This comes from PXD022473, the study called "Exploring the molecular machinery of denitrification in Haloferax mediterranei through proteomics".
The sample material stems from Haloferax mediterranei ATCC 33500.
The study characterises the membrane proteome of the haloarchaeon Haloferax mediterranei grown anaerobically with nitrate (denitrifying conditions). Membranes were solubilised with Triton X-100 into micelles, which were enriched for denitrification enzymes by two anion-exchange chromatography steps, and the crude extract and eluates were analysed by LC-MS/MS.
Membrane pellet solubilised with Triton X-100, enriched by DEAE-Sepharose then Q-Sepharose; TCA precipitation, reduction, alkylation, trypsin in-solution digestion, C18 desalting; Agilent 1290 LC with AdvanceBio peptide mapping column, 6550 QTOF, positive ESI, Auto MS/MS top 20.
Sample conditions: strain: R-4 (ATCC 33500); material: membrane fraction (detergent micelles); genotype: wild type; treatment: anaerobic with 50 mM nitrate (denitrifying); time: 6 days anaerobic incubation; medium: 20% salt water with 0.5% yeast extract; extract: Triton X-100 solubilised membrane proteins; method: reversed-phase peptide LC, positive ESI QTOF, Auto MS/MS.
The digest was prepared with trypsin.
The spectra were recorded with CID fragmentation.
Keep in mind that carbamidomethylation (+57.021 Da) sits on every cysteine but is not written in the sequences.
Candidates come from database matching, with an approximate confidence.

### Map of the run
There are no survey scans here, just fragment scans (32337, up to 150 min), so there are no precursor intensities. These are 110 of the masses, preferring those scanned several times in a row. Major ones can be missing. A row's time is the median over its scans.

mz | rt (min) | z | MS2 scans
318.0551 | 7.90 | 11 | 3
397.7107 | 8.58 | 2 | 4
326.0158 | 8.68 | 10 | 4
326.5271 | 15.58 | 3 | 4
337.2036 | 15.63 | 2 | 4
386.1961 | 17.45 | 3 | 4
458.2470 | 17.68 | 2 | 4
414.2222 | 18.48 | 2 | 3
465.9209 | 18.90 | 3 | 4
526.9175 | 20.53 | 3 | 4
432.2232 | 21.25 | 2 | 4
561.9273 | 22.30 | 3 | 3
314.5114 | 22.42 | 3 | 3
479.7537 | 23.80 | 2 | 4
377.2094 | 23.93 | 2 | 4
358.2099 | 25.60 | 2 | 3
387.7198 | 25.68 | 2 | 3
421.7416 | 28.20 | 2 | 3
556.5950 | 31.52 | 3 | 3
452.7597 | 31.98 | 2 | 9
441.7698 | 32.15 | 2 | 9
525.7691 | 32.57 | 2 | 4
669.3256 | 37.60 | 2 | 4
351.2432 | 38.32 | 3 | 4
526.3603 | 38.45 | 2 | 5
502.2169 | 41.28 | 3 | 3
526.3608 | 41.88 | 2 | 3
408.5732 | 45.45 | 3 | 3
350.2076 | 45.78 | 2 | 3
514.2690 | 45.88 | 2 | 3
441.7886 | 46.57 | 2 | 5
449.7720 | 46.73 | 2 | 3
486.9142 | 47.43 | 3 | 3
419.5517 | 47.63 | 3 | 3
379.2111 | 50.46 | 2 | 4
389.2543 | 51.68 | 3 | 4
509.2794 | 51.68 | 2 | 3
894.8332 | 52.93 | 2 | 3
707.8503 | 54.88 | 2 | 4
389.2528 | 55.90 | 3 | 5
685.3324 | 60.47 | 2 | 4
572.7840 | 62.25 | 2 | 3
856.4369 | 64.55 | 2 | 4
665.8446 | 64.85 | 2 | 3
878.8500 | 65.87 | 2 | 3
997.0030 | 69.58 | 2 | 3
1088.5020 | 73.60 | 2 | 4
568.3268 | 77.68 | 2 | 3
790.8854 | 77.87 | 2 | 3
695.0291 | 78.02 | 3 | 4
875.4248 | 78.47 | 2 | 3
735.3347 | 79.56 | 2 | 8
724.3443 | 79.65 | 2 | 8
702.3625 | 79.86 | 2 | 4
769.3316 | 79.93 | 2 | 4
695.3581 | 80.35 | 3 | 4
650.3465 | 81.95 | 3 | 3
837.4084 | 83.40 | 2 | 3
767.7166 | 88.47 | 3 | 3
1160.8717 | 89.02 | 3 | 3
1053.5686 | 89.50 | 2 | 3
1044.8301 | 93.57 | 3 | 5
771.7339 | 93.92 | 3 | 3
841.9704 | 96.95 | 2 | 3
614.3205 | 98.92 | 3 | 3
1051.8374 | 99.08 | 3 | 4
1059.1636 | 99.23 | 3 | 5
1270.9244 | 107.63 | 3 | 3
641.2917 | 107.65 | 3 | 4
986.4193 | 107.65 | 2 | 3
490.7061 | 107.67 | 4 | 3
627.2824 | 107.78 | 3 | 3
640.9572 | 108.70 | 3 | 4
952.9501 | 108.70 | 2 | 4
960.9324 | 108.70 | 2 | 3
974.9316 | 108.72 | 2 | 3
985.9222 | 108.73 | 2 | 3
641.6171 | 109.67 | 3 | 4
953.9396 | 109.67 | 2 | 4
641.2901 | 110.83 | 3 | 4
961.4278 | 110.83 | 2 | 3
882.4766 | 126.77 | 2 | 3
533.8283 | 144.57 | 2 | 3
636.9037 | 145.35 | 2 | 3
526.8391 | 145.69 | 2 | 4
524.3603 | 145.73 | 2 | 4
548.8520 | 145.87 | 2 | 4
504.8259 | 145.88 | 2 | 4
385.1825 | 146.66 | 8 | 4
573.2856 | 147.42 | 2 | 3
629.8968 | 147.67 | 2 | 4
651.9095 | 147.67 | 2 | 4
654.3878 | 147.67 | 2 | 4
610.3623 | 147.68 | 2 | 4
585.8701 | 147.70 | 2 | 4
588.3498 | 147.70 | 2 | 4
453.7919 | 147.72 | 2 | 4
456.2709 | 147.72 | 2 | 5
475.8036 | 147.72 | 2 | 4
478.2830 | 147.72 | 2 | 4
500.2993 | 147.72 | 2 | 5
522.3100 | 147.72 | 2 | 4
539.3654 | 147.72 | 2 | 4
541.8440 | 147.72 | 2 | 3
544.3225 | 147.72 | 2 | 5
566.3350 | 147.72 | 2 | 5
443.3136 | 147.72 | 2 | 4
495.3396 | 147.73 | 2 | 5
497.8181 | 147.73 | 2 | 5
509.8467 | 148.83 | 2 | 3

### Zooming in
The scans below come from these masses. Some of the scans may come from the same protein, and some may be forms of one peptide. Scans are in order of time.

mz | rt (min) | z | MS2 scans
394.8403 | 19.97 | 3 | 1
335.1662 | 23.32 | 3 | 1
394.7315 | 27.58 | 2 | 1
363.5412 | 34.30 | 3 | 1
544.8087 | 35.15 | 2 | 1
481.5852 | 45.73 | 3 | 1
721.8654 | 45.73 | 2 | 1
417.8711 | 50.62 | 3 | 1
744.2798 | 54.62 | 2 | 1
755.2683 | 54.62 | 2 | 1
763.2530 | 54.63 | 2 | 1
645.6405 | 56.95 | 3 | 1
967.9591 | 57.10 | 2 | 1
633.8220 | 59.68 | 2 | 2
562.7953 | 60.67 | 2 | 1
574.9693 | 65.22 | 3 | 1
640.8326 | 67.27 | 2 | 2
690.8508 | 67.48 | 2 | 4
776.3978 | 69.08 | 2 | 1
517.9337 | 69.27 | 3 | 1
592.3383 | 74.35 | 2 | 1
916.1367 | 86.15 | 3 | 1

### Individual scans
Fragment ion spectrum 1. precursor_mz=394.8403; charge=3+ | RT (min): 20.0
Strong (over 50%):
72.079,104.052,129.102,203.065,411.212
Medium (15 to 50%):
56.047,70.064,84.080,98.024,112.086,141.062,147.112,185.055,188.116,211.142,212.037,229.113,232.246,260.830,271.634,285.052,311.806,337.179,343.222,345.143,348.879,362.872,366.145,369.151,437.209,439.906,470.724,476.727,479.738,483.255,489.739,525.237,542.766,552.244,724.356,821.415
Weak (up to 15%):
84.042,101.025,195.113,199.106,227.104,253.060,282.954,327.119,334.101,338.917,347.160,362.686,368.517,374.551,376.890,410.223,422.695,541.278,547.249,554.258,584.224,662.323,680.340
Candidates:
* DDMPEEYRK [90%]
From: 1,2-phenylacetyl-CoA epoxidase subunit A (paaA, I3RB89)
Fragment assignments: y1 = 147.112, y5 = 724.356, y5^2+ = 362.686, y6 = 821.415, y6^2+ = 411.212, y7^2+ = 476.727, y1-18 = 129.102, y8-18^2+ = 525.237, a2 = 203.065, a3 = 334.101, Imm-P = 70.064, Imm-K-17 = 84.080, Imm-M = 104.052, Imm-R-17 = 112.086

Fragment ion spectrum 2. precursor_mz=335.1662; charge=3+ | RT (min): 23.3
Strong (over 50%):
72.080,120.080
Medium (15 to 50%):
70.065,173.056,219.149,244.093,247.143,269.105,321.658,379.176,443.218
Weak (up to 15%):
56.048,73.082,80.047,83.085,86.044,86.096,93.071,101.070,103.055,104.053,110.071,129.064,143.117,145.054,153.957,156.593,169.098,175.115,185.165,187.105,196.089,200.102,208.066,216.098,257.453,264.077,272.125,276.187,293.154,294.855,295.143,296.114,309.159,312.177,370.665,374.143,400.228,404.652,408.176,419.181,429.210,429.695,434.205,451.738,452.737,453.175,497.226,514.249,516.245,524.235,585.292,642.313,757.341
Candidates:
* FVDGAAMHR [99%]
From: 1,2-phenylacetyl-CoA epoxidase subunit A (paaA, I3RB89)
Fragment assignments: y2 = 312.177, y2^2+ = 156.593, y3 = 443.218, y4 = 514.249, y5 = 585.292, y5^2+ = 293.154, y6 = 642.313, y6^2+ = 321.658, y7 = 757.341, y7^2+ = 379.176, b2 = 247.143, y4-17 = 497.226, y7-17^2+ = 370.665, a2 = 219.149, internal DG = 173.056, internal GAA = 200.102, internal DGA = 244.093, internal MH = 269.105, internal VDG = 272.125, Imm-V = 72.080, Imm-M = 104.053, Imm-H = 110.071, Imm-F = 120.080, Imm-V 13C = 73.082

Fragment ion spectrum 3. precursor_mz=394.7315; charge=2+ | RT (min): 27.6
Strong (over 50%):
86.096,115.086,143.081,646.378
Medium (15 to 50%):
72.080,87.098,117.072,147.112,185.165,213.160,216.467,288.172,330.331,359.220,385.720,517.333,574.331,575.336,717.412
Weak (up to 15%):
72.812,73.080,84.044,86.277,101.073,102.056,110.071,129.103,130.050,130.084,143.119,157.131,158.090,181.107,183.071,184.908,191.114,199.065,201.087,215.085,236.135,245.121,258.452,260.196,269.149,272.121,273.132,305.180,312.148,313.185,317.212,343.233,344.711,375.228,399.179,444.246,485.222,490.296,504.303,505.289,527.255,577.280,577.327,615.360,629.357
Candidates:
* AAESLGIK [99%]
From: 1,2-phenylacetyl-CoA epoxidase subunit A (paaA, I3RB89)
Fragment assignments: y1 = 147.112, y2 = 260.196, y3 = 317.212, y5 = 517.333, y6 = 646.378, y7 = 717.412, b2 = 143.081, b3 = 272.121, y1-18 = 129.103, y1-17 = 130.084, y6-17 = 629.357, a2 = 115.086, p-18^2+ = 385.720, internal AE = 201.087, Imm-E-18 = 84.044, Imm-L/I = 86.096, Imm-E = 102.056

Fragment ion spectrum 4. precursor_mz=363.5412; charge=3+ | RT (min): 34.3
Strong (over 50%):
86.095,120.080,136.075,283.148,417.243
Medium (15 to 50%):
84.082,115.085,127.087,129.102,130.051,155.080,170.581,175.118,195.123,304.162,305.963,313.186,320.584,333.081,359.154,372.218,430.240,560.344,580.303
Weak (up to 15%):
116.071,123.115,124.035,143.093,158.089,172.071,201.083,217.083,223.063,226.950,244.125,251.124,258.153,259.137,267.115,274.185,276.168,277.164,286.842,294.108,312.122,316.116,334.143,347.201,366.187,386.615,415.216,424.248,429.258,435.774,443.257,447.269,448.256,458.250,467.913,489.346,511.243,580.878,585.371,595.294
Candidates:
* AAESLGIK(carb)TR [90%]
From: 1,2-phenylacetyl-CoA epoxidase subunit A (paaA, I3RB89)
Fragment assignments: y1 = 175.118, y2 = 276.168, y3 = 447.269, y4 = 560.344, b4 = 359.154, y2-18 = 258.153, y2-17 = 259.137, y3-18 = 429.258, y3-17 = 430.240, b6-18 = 511.243, a2 = 115.085, a3 = 244.125, internal GIK(carb)T = 443.257, Imm-L/I = 86.095

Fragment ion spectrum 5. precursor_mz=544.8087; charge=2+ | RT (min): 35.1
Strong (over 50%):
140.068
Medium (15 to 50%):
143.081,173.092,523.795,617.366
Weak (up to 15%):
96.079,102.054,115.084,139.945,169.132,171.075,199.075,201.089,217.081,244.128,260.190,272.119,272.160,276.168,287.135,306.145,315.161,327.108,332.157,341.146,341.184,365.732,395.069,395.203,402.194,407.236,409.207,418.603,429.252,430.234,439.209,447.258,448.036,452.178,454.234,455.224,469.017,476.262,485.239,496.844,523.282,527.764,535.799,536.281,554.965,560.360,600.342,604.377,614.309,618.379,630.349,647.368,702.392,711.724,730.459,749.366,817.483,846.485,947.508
Relative to scan 3, the neutral mass is about 300.15 Da heavier. Recurring here: that scan's b2 and b3. Moved by the same mass: that scan's y2 to 560.360 (y4 here), y3 to 617.366 (y5 here), y5 to 817.483 (y7 here).
Candidates:
* AAESLGIK(carb)TR [90%]
From: 1,2-phenylacetyl-CoA epoxidase subunit A (paaA, I3RB89)
Fragment assignments: y2 = 276.168, y4 = 560.360, y5 = 617.366, y6 = 730.459, y6^2+ = 365.732, y7 = 817.483, b2 = 143.081, b3 = 272.119, y3-18 = 429.252, y3-17 = 430.234, y5-17 = 600.342, b4-18 = 341.146, b5-18 = 454.234, a3 = 244.128, p-18^2+ = 535.799, Imm-E = 102.054

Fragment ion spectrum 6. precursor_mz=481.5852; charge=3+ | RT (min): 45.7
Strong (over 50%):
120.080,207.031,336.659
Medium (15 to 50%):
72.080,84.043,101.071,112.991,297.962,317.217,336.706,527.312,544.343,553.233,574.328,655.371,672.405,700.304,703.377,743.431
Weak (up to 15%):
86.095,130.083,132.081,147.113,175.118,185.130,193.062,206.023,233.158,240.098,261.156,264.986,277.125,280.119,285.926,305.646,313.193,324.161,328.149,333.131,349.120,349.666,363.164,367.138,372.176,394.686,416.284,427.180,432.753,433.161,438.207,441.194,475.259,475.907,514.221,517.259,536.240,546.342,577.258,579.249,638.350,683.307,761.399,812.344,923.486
Candidates:
* SVHNDFAQQVGLK [99%]
From: 1,2-phenylacetyl-CoA epoxidase subunit A (paaA, I3RB89)
Fragment assignments: y1 = 147.113, y3 = 317.217, y4 = 416.284, y5 = 544.343, y6 = 672.405, y6^2+ = 336.706, y7 = 743.431, b3 = 324.161, b4 = 438.207, b5 = 553.233, b5^2+ = 277.125, b6 = 700.304, y5-17 = 527.312, y6-17 = 655.371, b8-18^2+ = 441.194, p-17^3+ = 475.907, Imm-V = 72.080, Imm-Q-17 = 84.043, Imm-L/I = 86.095, Imm-Q = 101.071, Imm-F = 120.080

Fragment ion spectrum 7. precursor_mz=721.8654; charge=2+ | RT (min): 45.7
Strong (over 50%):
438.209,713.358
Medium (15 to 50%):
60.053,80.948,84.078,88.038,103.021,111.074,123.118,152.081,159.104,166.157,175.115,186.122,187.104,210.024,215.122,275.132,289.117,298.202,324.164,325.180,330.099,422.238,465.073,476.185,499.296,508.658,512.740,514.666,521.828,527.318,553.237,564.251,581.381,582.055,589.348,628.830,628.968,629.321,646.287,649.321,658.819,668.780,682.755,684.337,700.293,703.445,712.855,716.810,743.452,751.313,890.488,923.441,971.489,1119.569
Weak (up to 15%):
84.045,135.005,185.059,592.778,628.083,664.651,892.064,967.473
The same neutral mass as scan 6, at another charge and at about the same time. Shared peaks include that scan's b3, b4, b5 and b6.
Candidates:
* SVHNDFAQQVGLK [90%]
From: 1,2-phenylacetyl-CoA epoxidase subunit A (paaA, I3RB89)
Fragment assignments: y7 = 743.452, y8 = 890.488, y10 = 1119.569, y11^2+ = 628.830, b2 = 187.104, b3 = 324.164, b4 = 438.209, b5 = 553.237, b6 = 700.293, y5-17 = 527.318, p-18^2+ = 712.855, p-17^2+ = 713.358, Imm-Q-17 = 84.045, Imm-D = 88.038

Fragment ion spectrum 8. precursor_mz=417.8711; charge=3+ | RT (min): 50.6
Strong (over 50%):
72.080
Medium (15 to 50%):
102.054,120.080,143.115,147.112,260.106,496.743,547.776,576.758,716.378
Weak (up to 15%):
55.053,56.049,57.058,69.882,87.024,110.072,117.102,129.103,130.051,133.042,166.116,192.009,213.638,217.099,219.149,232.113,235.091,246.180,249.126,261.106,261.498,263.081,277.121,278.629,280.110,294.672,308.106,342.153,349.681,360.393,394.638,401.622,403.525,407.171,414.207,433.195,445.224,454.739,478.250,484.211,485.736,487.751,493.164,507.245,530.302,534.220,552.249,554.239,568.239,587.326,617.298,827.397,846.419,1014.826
Candidates:
* VCFEEGFHVK [90%]
From: 1,2-phenylacetyl-CoA epoxidase subunit A (paaA, I3RB89)
Fragment assignments: y1 = 147.112, y2 = 246.180, y4 = 530.302, y5 = 587.326, y6 = 716.378, y8^2+ = 496.743, y9^2+ = 576.758, b2 = 260.106, b3 = 407.171, y1-18 = 129.103, y6-18^2+ = 349.681, y7-18 = 827.397, y7-18^2+ = 414.207, y9-17^2+ = 568.239, a2 = 232.113, internal CF-28 = 280.110, internal CF = 308.106, internal GFH = 342.153, Imm-V = 72.080, Imm-E = 102.054, Imm-H = 110.072, Imm-F = 120.080, Imm-C(cam) = 133.042

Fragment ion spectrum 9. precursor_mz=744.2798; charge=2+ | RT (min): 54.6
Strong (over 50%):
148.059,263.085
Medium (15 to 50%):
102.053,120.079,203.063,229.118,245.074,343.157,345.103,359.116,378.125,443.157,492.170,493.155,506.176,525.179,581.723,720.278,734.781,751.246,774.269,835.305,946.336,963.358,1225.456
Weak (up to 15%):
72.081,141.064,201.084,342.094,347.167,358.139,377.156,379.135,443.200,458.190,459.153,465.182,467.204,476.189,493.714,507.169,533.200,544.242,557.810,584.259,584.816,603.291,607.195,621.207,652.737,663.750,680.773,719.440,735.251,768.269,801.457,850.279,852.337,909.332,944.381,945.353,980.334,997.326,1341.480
Candidates:
* IDGGDFDDQFDDE [99%]
From: Large ribosomal subunit protein uL11 (rplK, I3R886)
Fragment assignments: y1 = 148.059, y2 = 263.085, y4 = 525.179, y6 = 768.269, b2 = 229.118, b4 = 343.157, b7 = 720.278, b8 = 835.305, b9 = 963.358, b11 = 1225.456, y2-18 = 245.074, y4-18 = 507.169, b9-18 = 945.353, b9-17 = 946.336, internal DGGD = 345.103, internal DDQ = 359.116, internal DFD = 378.125, internal DFDD = 493.155, Imm-E = 102.053, Imm-F = 120.079

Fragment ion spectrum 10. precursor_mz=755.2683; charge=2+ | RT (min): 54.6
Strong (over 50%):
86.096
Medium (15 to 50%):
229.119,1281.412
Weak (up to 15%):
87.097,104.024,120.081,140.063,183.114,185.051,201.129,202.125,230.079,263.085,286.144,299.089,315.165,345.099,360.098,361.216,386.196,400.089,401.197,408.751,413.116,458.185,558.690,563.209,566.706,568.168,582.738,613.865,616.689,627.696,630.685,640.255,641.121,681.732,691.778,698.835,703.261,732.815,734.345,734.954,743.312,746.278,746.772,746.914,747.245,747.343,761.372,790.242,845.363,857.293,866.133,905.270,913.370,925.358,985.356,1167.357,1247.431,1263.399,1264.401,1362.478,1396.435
Compared with scan 9, the neutral mass is about 21.98 Da heavier. The peaks in common include that scan's b2 and y2. Moved by the same mass: that scan's b8 to 857.293, b9 to 985.356, b11 to 1247.431, y6 to 790.242.
Candidates:
* IDGGDFDDQFDDE and a sodium ion in place of a proton (+21.982 Da), position not fixed by the fragments [90%]
From: Large ribosomal subunit protein uL11 (rplK, I3R886)
Fragment assignments: y2 = 263.085, y6 = 790.242, y7 = 905.270, y9 = 1167.357, y11 = 1281.412, y12 = 1396.435, b2 = 229.119, b3 = 286.144, b5 = 458.185, b8 = 857.293, b9 = 985.356, b11 = 1247.431, b12 = 1362.478, y3-18 = 360.098, y11-18 = 1263.399, y11-17 = 1264.401, Imm-L/I = 86.096, Imm-F = 120.081

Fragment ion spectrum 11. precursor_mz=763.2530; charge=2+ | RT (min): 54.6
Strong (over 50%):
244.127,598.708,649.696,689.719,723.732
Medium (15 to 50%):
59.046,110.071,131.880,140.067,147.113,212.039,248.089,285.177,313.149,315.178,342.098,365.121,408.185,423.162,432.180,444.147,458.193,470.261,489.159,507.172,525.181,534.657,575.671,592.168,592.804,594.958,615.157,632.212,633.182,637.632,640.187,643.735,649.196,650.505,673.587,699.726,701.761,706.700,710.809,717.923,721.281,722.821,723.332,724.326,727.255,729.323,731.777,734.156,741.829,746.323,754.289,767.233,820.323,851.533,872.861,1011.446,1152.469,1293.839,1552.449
Candidates:
* IDGGDFDDQFDDE plus a potassium ion in place of a proton (+37.956 Da), site not determined [40%]
From: Large ribosomal subunit protein uL11 (rplK, I3R886), if the peptide is right
Fragment assignments: y4 = 525.181, b5 = 458.193, y4-18 = 507.172

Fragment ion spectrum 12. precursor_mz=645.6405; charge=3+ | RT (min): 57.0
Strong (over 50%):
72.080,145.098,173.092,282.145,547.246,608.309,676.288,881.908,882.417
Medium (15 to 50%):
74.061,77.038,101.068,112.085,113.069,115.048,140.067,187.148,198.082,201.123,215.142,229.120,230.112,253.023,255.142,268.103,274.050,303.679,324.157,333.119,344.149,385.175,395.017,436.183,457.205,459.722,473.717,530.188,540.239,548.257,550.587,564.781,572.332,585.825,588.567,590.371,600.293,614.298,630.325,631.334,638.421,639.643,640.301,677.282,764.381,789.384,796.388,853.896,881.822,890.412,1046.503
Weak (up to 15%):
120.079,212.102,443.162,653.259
Candidates:
* EVAGTCASLGVTIEGEDAR [90%]
From: Large ribosomal subunit protein uL11 (rplK, I3R886)
Fragment assignments: y5 = 547.246, y6 = 676.288, y7 = 789.384, y8 = 890.412, y10 = 1046.503, y17^2+ = 853.896, b2 = 229.120, b3-18 = 282.145, a2 = 201.123, p-18^3+ = 639.643, internal AGT-18 = 212.102, internal AGT = 230.112, internal TCA = 333.119, Imm-V = 72.080, Imm-T = 74.061, Imm-R-17 = 112.085

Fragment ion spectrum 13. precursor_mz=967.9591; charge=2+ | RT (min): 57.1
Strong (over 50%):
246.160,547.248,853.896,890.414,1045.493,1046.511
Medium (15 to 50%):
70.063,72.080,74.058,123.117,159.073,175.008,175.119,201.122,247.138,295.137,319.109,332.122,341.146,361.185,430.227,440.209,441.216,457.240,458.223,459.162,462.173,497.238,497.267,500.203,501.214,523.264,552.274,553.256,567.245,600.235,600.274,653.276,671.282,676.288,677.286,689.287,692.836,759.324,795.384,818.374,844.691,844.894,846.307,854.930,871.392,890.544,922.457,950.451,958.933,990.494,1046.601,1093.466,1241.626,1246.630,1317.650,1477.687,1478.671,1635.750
The same neutral mass as scan 12, in a different charge state and at about the same time. Shared peaks include scan 12's y5, y6, y8, y10 and y17^2+.
Candidates:
* EVAGTCASLGVTIEGEDAR [99%]
From: Large ribosomal subunit protein uL11 (rplK, I3R886)
Fragment assignments: y1 = 175.119, y2 = 246.160, y3 = 361.185, y5 = 547.248, y6 = 676.288, y8 = 890.414, y10 = 1046.511, y12 = 1246.630, y13 = 1317.650, y14 = 1477.687, y16 = 1635.750, y16^2+ = 818.374, y17^2+ = 853.896, b5 = 458.223, b7 = 689.287, b11 = 1045.493, y17-18^2+ = 844.894, b5-18 = 440.209, b6-18 = 600.235, b7-18 = 671.282, b9-18 = 871.392, b13-18 = 1241.626, a2 = 201.122, a5 = 430.227, Imm-V = 72.080

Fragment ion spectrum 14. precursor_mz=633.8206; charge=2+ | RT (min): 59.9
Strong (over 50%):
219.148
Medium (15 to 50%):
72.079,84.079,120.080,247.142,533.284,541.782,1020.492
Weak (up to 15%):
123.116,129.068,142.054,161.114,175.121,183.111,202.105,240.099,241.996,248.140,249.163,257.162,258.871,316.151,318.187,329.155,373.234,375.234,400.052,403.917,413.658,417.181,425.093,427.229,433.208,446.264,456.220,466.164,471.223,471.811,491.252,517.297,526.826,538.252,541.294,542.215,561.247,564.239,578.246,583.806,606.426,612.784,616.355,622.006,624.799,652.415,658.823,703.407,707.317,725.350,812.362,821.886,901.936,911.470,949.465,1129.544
Candidates:
* FVADMSVEQLK [95%]
From: Large ribosomal subunit protein uL11 (rplK, I3R886)
Fragment assignments: y4 = 517.297, y5 = 616.355, y6 = 703.407, y8 = 949.465, y9 = 1020.492, b2 = 247.142, b3 = 318.187, b4 = 433.208, b5 = 564.239, a2 = 219.148, internal SVE = 316.151, internal VADM = 417.181, Imm-V = 72.079, Imm-K-17 = 84.079, Imm-F = 120.080

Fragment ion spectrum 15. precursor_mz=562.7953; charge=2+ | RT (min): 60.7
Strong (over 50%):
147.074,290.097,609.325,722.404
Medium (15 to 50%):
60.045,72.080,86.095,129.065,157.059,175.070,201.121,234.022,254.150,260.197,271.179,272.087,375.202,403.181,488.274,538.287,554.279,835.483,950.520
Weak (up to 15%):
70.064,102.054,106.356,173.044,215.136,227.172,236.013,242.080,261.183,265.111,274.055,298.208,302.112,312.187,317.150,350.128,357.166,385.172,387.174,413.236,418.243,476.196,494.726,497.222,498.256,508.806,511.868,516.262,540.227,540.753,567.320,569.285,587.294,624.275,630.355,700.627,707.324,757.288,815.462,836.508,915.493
Candidates:
* SSDLLAYDLK [99%]
From: Large ribosomal subunit protein uL11 (rplK, I3R886)
Fragment assignments: y2 = 260.197, y4 = 538.287, y5 = 609.325, y6 = 722.404, y7 = 835.483, y7^2+ = 418.243, y8 = 950.520, b2 = 175.070, b3 = 290.097, b4 = 403.181, b5 = 516.262, b6 = 587.294, b2-18 = 157.059, b3-18 = 272.087, b4-18 = 385.172, b5-18 = 498.256, b6-18 = 569.285, a1 = 60.045, a2 = 147.074, p-17^2+ = 554.279, internal LL = 227.172, internal DLLA = 413.236, Imm-L/I = 86.095

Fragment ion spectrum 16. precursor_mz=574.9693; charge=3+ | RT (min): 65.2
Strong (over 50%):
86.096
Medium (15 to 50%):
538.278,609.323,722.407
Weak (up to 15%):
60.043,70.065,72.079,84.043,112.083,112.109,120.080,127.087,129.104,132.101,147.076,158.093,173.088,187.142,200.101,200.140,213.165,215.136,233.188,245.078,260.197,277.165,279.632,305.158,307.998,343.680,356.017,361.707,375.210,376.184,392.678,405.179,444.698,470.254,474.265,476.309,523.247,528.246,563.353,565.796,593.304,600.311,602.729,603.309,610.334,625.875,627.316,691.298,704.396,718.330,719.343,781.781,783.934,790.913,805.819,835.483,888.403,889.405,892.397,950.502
Compared with scan 15, the neutral mass is about 598.31 Da heavier. The peaks in common include scan 15's y2, y4, y5, y6, y7 and y8. Shifted by that mass: scan 15's b3 to 888.403 (b8 here).
Candidates:
* (carb)-VAEQKSSDLLAYDLK [55%]
* VAEQK(carb)SSDLLAYDLK [30%]
Same sequence; the site is what is uncertain.
From: Large ribosomal subunit protein uL11 (rplK, I3R886)
Fragment assignments for the first candidate: y2 = 260.197, y4 = 538.278, y5 = 609.323, y6 = 722.407, y6^2+ = 361.707, y7 = 835.483, y8 = 950.502, y14^2+ = 790.913, b6^2+ = 343.680, b8 = 888.403, b11^2+ = 593.304, y6-18 = 704.396, Imm-S = 60.043, Imm-V = 72.079, Imm-E-18 = 84.043, Imm-L/I = 86.096, b8 13C = 889.405

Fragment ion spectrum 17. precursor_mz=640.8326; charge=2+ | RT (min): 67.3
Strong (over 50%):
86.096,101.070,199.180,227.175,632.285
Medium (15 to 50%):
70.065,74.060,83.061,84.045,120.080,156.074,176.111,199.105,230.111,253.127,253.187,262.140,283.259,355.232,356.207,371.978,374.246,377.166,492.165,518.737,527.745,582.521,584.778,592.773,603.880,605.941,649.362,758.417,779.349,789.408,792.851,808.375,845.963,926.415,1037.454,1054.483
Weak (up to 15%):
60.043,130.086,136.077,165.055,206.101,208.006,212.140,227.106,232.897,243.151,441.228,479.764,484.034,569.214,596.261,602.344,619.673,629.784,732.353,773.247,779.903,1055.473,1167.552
Candidates:
* IIQFFGPTN(deam)DK [98%]
From: 1,2-phenylacetyl-CoA epoxidase subunit A (paaA, I3RB89)
Fragment assignments: y2 = 262.140, y3 = 377.166, y6 = 632.285, y7 = 779.349, y8 = 926.415, y9 = 1054.483, y9^2+ = 527.745, y10 = 1167.552, b2 = 227.175, b3 = 355.232, b5 = 649.362, y1-17 = 130.086, y9-17 = 1037.454, y9-18^2+ = 518.737, a2 = 199.180, internal PT = 199.105, Imm-P = 70.065, Imm-T = 74.060, Imm-Q-17 = 84.045, Imm-L/I = 86.096, Imm-Q = 101.070, Imm-F = 120.080

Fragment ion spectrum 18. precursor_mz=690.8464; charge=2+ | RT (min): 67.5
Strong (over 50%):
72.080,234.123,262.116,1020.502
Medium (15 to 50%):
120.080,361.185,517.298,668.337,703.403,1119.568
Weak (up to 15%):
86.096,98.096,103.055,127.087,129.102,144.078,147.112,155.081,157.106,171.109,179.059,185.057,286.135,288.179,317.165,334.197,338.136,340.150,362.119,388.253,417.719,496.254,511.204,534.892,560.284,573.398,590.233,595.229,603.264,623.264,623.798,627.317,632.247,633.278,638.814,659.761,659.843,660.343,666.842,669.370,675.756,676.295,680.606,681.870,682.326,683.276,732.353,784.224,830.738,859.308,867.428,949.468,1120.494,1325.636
Relative to scan 14, the neutral mass is about 114.05 Da heavier. Shared peaks include that scan's y4, y6, y8 and y9. Shifted by that mass: that scan's b2 to 361.185 (b3 here).
Candidates:
* NFVADMSVEQLK [99%]
From: Large ribosomal subunit protein uL11 (rplK, I3R886)
Fragment assignments: y1 = 147.112, y3 = 388.253, y4 = 517.298, y6 = 703.403, y7^2+ = 417.719, y8 = 949.468, y9 = 1020.502, y10 = 1119.568, y10^2+ = 560.284, b2 = 262.116, b3 = 361.185, y1-18 = 129.102, a2 = 234.123, p-17^2+ = 682.326, Imm-V = 72.080, Imm-L/I = 86.096, Imm-F = 120.080

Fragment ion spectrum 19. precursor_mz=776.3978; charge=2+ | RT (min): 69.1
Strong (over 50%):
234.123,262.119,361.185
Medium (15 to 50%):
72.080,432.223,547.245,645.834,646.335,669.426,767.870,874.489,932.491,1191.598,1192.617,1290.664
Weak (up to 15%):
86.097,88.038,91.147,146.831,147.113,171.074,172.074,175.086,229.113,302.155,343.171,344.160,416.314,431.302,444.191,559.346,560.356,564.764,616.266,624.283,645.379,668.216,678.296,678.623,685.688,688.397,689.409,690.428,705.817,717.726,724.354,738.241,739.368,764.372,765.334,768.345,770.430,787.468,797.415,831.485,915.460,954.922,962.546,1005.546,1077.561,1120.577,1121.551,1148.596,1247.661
Relative to scan 18, the neutral mass is about 171.10 Da heavier. The peaks in common include that scan's b2, b3 and y1. Moved by the same mass: that scan's y3 to 559.346 (y4 here), y4 to 688.397 (y5 here), y6 to 874.489 (y7 here), y8 to 1120.577 (y9 here), y9 to 1191.598 (y10 here).
Candidates:
* NFVADMSVEQLK(carb)K [80%]
* NFVADMSVEQLKK(carb) [5%]
Same sequence; the site is what is uncertain.
From: Large ribosomal subunit protein uL11 (rplK, I3R886)
Fragment assignments for the first candidate: y1 = 147.113, y3 = 431.302, y4 = 559.346, y5 = 688.397, y6 = 787.468, y7 = 874.489, y8 = 1005.546, y9 = 1120.577, y10 = 1191.598, y11 = 1290.664, y11^2+ = 645.834, b2 = 262.119, b3 = 361.185, b4 = 432.223, b5 = 547.245, b6 = 678.296, b7 = 765.334, y6-17 = 770.430, b3-18 = 343.171, b3-17 = 344.160, a2 = 234.123, p-17^2+ = 767.870, Imm-V = 72.080, Imm-L/I = 86.097, Imm-D = 88.038, y11^2+ 13C = 646.335

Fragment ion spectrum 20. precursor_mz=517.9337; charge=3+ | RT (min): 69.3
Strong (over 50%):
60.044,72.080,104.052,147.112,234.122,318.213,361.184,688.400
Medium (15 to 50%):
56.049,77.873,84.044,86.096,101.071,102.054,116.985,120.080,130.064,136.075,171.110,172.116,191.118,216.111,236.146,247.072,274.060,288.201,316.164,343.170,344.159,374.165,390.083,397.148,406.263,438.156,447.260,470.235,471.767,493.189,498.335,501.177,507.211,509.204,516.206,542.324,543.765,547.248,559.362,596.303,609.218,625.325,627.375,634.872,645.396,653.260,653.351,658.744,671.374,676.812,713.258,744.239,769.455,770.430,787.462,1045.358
Candidates:
* NFVADMSVEQLKK(carb) [50%]
* NFVADMSVEQLK(carb)K [40%]
Same sequence; the site is what is uncertain.
From: Large ribosomal subunit protein uL11 (rplK, I3R886)
Fragment assignments for the first candidate: y2 = 318.213, y4 = 559.362, y5 = 688.400, y6 = 787.462, y10^2+ = 596.303, b3 = 361.184, b5 = 547.248, y4-17 = 542.324, y5-17 = 671.374, y6-18 = 769.455, y6-17 = 770.430, b3-18 = 343.170, b3-17 = 344.159, a2 = 234.122, Imm-S = 60.044, Imm-V = 72.080, Imm-E-18 = 84.044, Imm-L/I = 86.096, Imm-Q = 101.071, Imm-E = 102.054, Imm-M = 104.052, Imm-F = 120.080

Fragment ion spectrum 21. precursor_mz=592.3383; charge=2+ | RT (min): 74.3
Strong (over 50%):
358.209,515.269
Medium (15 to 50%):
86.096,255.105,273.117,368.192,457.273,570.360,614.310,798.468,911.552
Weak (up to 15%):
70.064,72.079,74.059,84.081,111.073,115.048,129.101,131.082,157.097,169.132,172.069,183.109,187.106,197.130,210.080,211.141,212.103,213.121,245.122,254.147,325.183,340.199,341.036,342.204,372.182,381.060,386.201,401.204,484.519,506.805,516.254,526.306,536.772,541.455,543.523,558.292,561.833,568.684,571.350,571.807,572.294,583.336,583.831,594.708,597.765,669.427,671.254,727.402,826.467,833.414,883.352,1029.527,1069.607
Candidates:
* (carb)-AGTIEVLVPGGK [85%]
From: Large ribosomal subunit protein uL11 (rplK, I3R886)
Fragment assignments: y4 = 358.209, y5 = 457.273, y6 = 570.360, y7 = 669.427, y8 = 798.468, y9 = 911.552, y10^2+ = 506.805, y11 = 1069.607, b1 = 115.048, b2 = 172.069, b3 = 273.117, b4 = 386.201, b6 = 614.310, b7 = 727.402, b8 = 826.467, y1-18 = 129.101, y2-17 = 187.106, y4-18 = 340.199, y11-18^2+ = 526.306, b3-18 = 255.105, b4-18 = 368.192, a3 = 245.122, p-18^2+ = 583.336, p-17^2+ = 583.831, internal PGG = 212.103, internal VPG = 254.147, internal GTIE = 401.204, Imm-P = 70.064, Imm-V = 72.079, Imm-T = 74.059, Imm-K-17 = 84.081, Imm-L/I = 86.096

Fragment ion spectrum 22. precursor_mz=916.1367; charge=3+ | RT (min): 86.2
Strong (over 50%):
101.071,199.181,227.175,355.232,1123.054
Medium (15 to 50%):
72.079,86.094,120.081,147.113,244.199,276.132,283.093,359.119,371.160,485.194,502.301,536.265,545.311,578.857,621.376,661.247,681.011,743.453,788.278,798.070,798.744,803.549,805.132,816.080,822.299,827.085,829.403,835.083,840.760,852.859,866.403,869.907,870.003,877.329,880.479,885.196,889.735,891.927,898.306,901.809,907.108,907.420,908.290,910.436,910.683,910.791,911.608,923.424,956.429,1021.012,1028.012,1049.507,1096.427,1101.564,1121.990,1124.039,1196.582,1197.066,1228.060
Candidates:
* IIQFFGPTNDK(carb)SVHNDFAQQVGLK [30%]
From: 1,2-phenylacetyl-CoA epoxidase subunit A (paaA, I3RB89), if the peptide is right
Fragment assignments: y1 = 147.113, y7 = 743.453, y18^2+ = 1021.012, y19^2+ = 1049.507, y20^2+ = 1123.054, y21^2+ = 1196.582, b2 = 227.175, b3 = 355.232, b4 = 502.301, y10-18 = 1101.564, a2 = 199.181, Imm-V = 72.079, Imm-L/I = 86.094, Imm-Q = 101.071, Imm-F = 120.081

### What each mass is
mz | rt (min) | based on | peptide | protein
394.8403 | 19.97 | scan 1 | DDMPEEYRK | paaA
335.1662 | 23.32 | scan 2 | FVDGAAMHR | paaA
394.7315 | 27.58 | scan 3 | AAESLGIK | paaA
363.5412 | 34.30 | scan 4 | AAESLGIK(carb)TR | paaA
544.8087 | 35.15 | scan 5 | AAESLGIK(carb)TR | paaA
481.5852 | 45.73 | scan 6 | SVHNDFAQQVGLK | paaA
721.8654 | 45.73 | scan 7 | SVHNDFAQQVGLK | paaA
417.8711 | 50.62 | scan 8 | VCFEEGFHVK | paaA
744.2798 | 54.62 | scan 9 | IDGGDFDDQFDDE | rplK
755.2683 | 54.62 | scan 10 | IDGGDFDDQFDDE and a sodium ion in place of a proton (+21.982 Da), position not fixed by the fragments | rplK
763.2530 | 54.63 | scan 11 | IDGGDFDDQFDDE with a potassium ion in place of a proton (+37.956 Da) (unlocalised) (only a guess) | rplK, if the peptide is right
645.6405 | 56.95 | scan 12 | EVAGTCASLGVTIEGEDAR | rplK
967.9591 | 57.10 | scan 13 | EVAGTCASLGVTIEGEDAR | rplK
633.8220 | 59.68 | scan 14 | FVADMSVEQLK | rplK
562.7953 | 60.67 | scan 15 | SSDLLAYDLK | rplK
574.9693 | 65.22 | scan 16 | (carb)-VAEQKSSDLLAYDLK (site uncertain) | rplK
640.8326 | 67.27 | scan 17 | IIQFFGPTN(deam)DK | paaA
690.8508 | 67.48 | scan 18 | NFVADMSVEQLK | rplK
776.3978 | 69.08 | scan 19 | NFVADMSVEQLK(carb)K (site uncertain) | rplK
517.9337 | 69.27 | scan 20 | NFVADMSVEQLKK(carb) (site uncertain) | rplK
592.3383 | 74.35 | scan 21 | (carb)-AGTIEVLVPGGK | rplK
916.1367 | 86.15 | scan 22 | IIQFFGPTNDK(carb)SVHNDFAQQVGLK (only a guess) | paaA, if the peptide is right

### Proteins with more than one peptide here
- Scans 1, 2, 3, 4, 5, 6, 7, 8 and 17: 7 peptides of 1,2-phenylacetyl-CoA epoxidase subunit A (paaA, I3RB89). These scans cover residues 19-27, 80-89, 123-131, 150-159 and 190-213 of its 314 residues. Scan 22 may belong here too.
- Scans 9, 10, 12, 13, 14, 15, 16, 18, 19, 20 and 21: 8 peptides of Large ribosomal subunit protein uL11 (rplK, I3R886). These scans cover residues 2-13, 91-118, 123-141 and 147-159 of its 159 residues. Scan 11 may belong here too.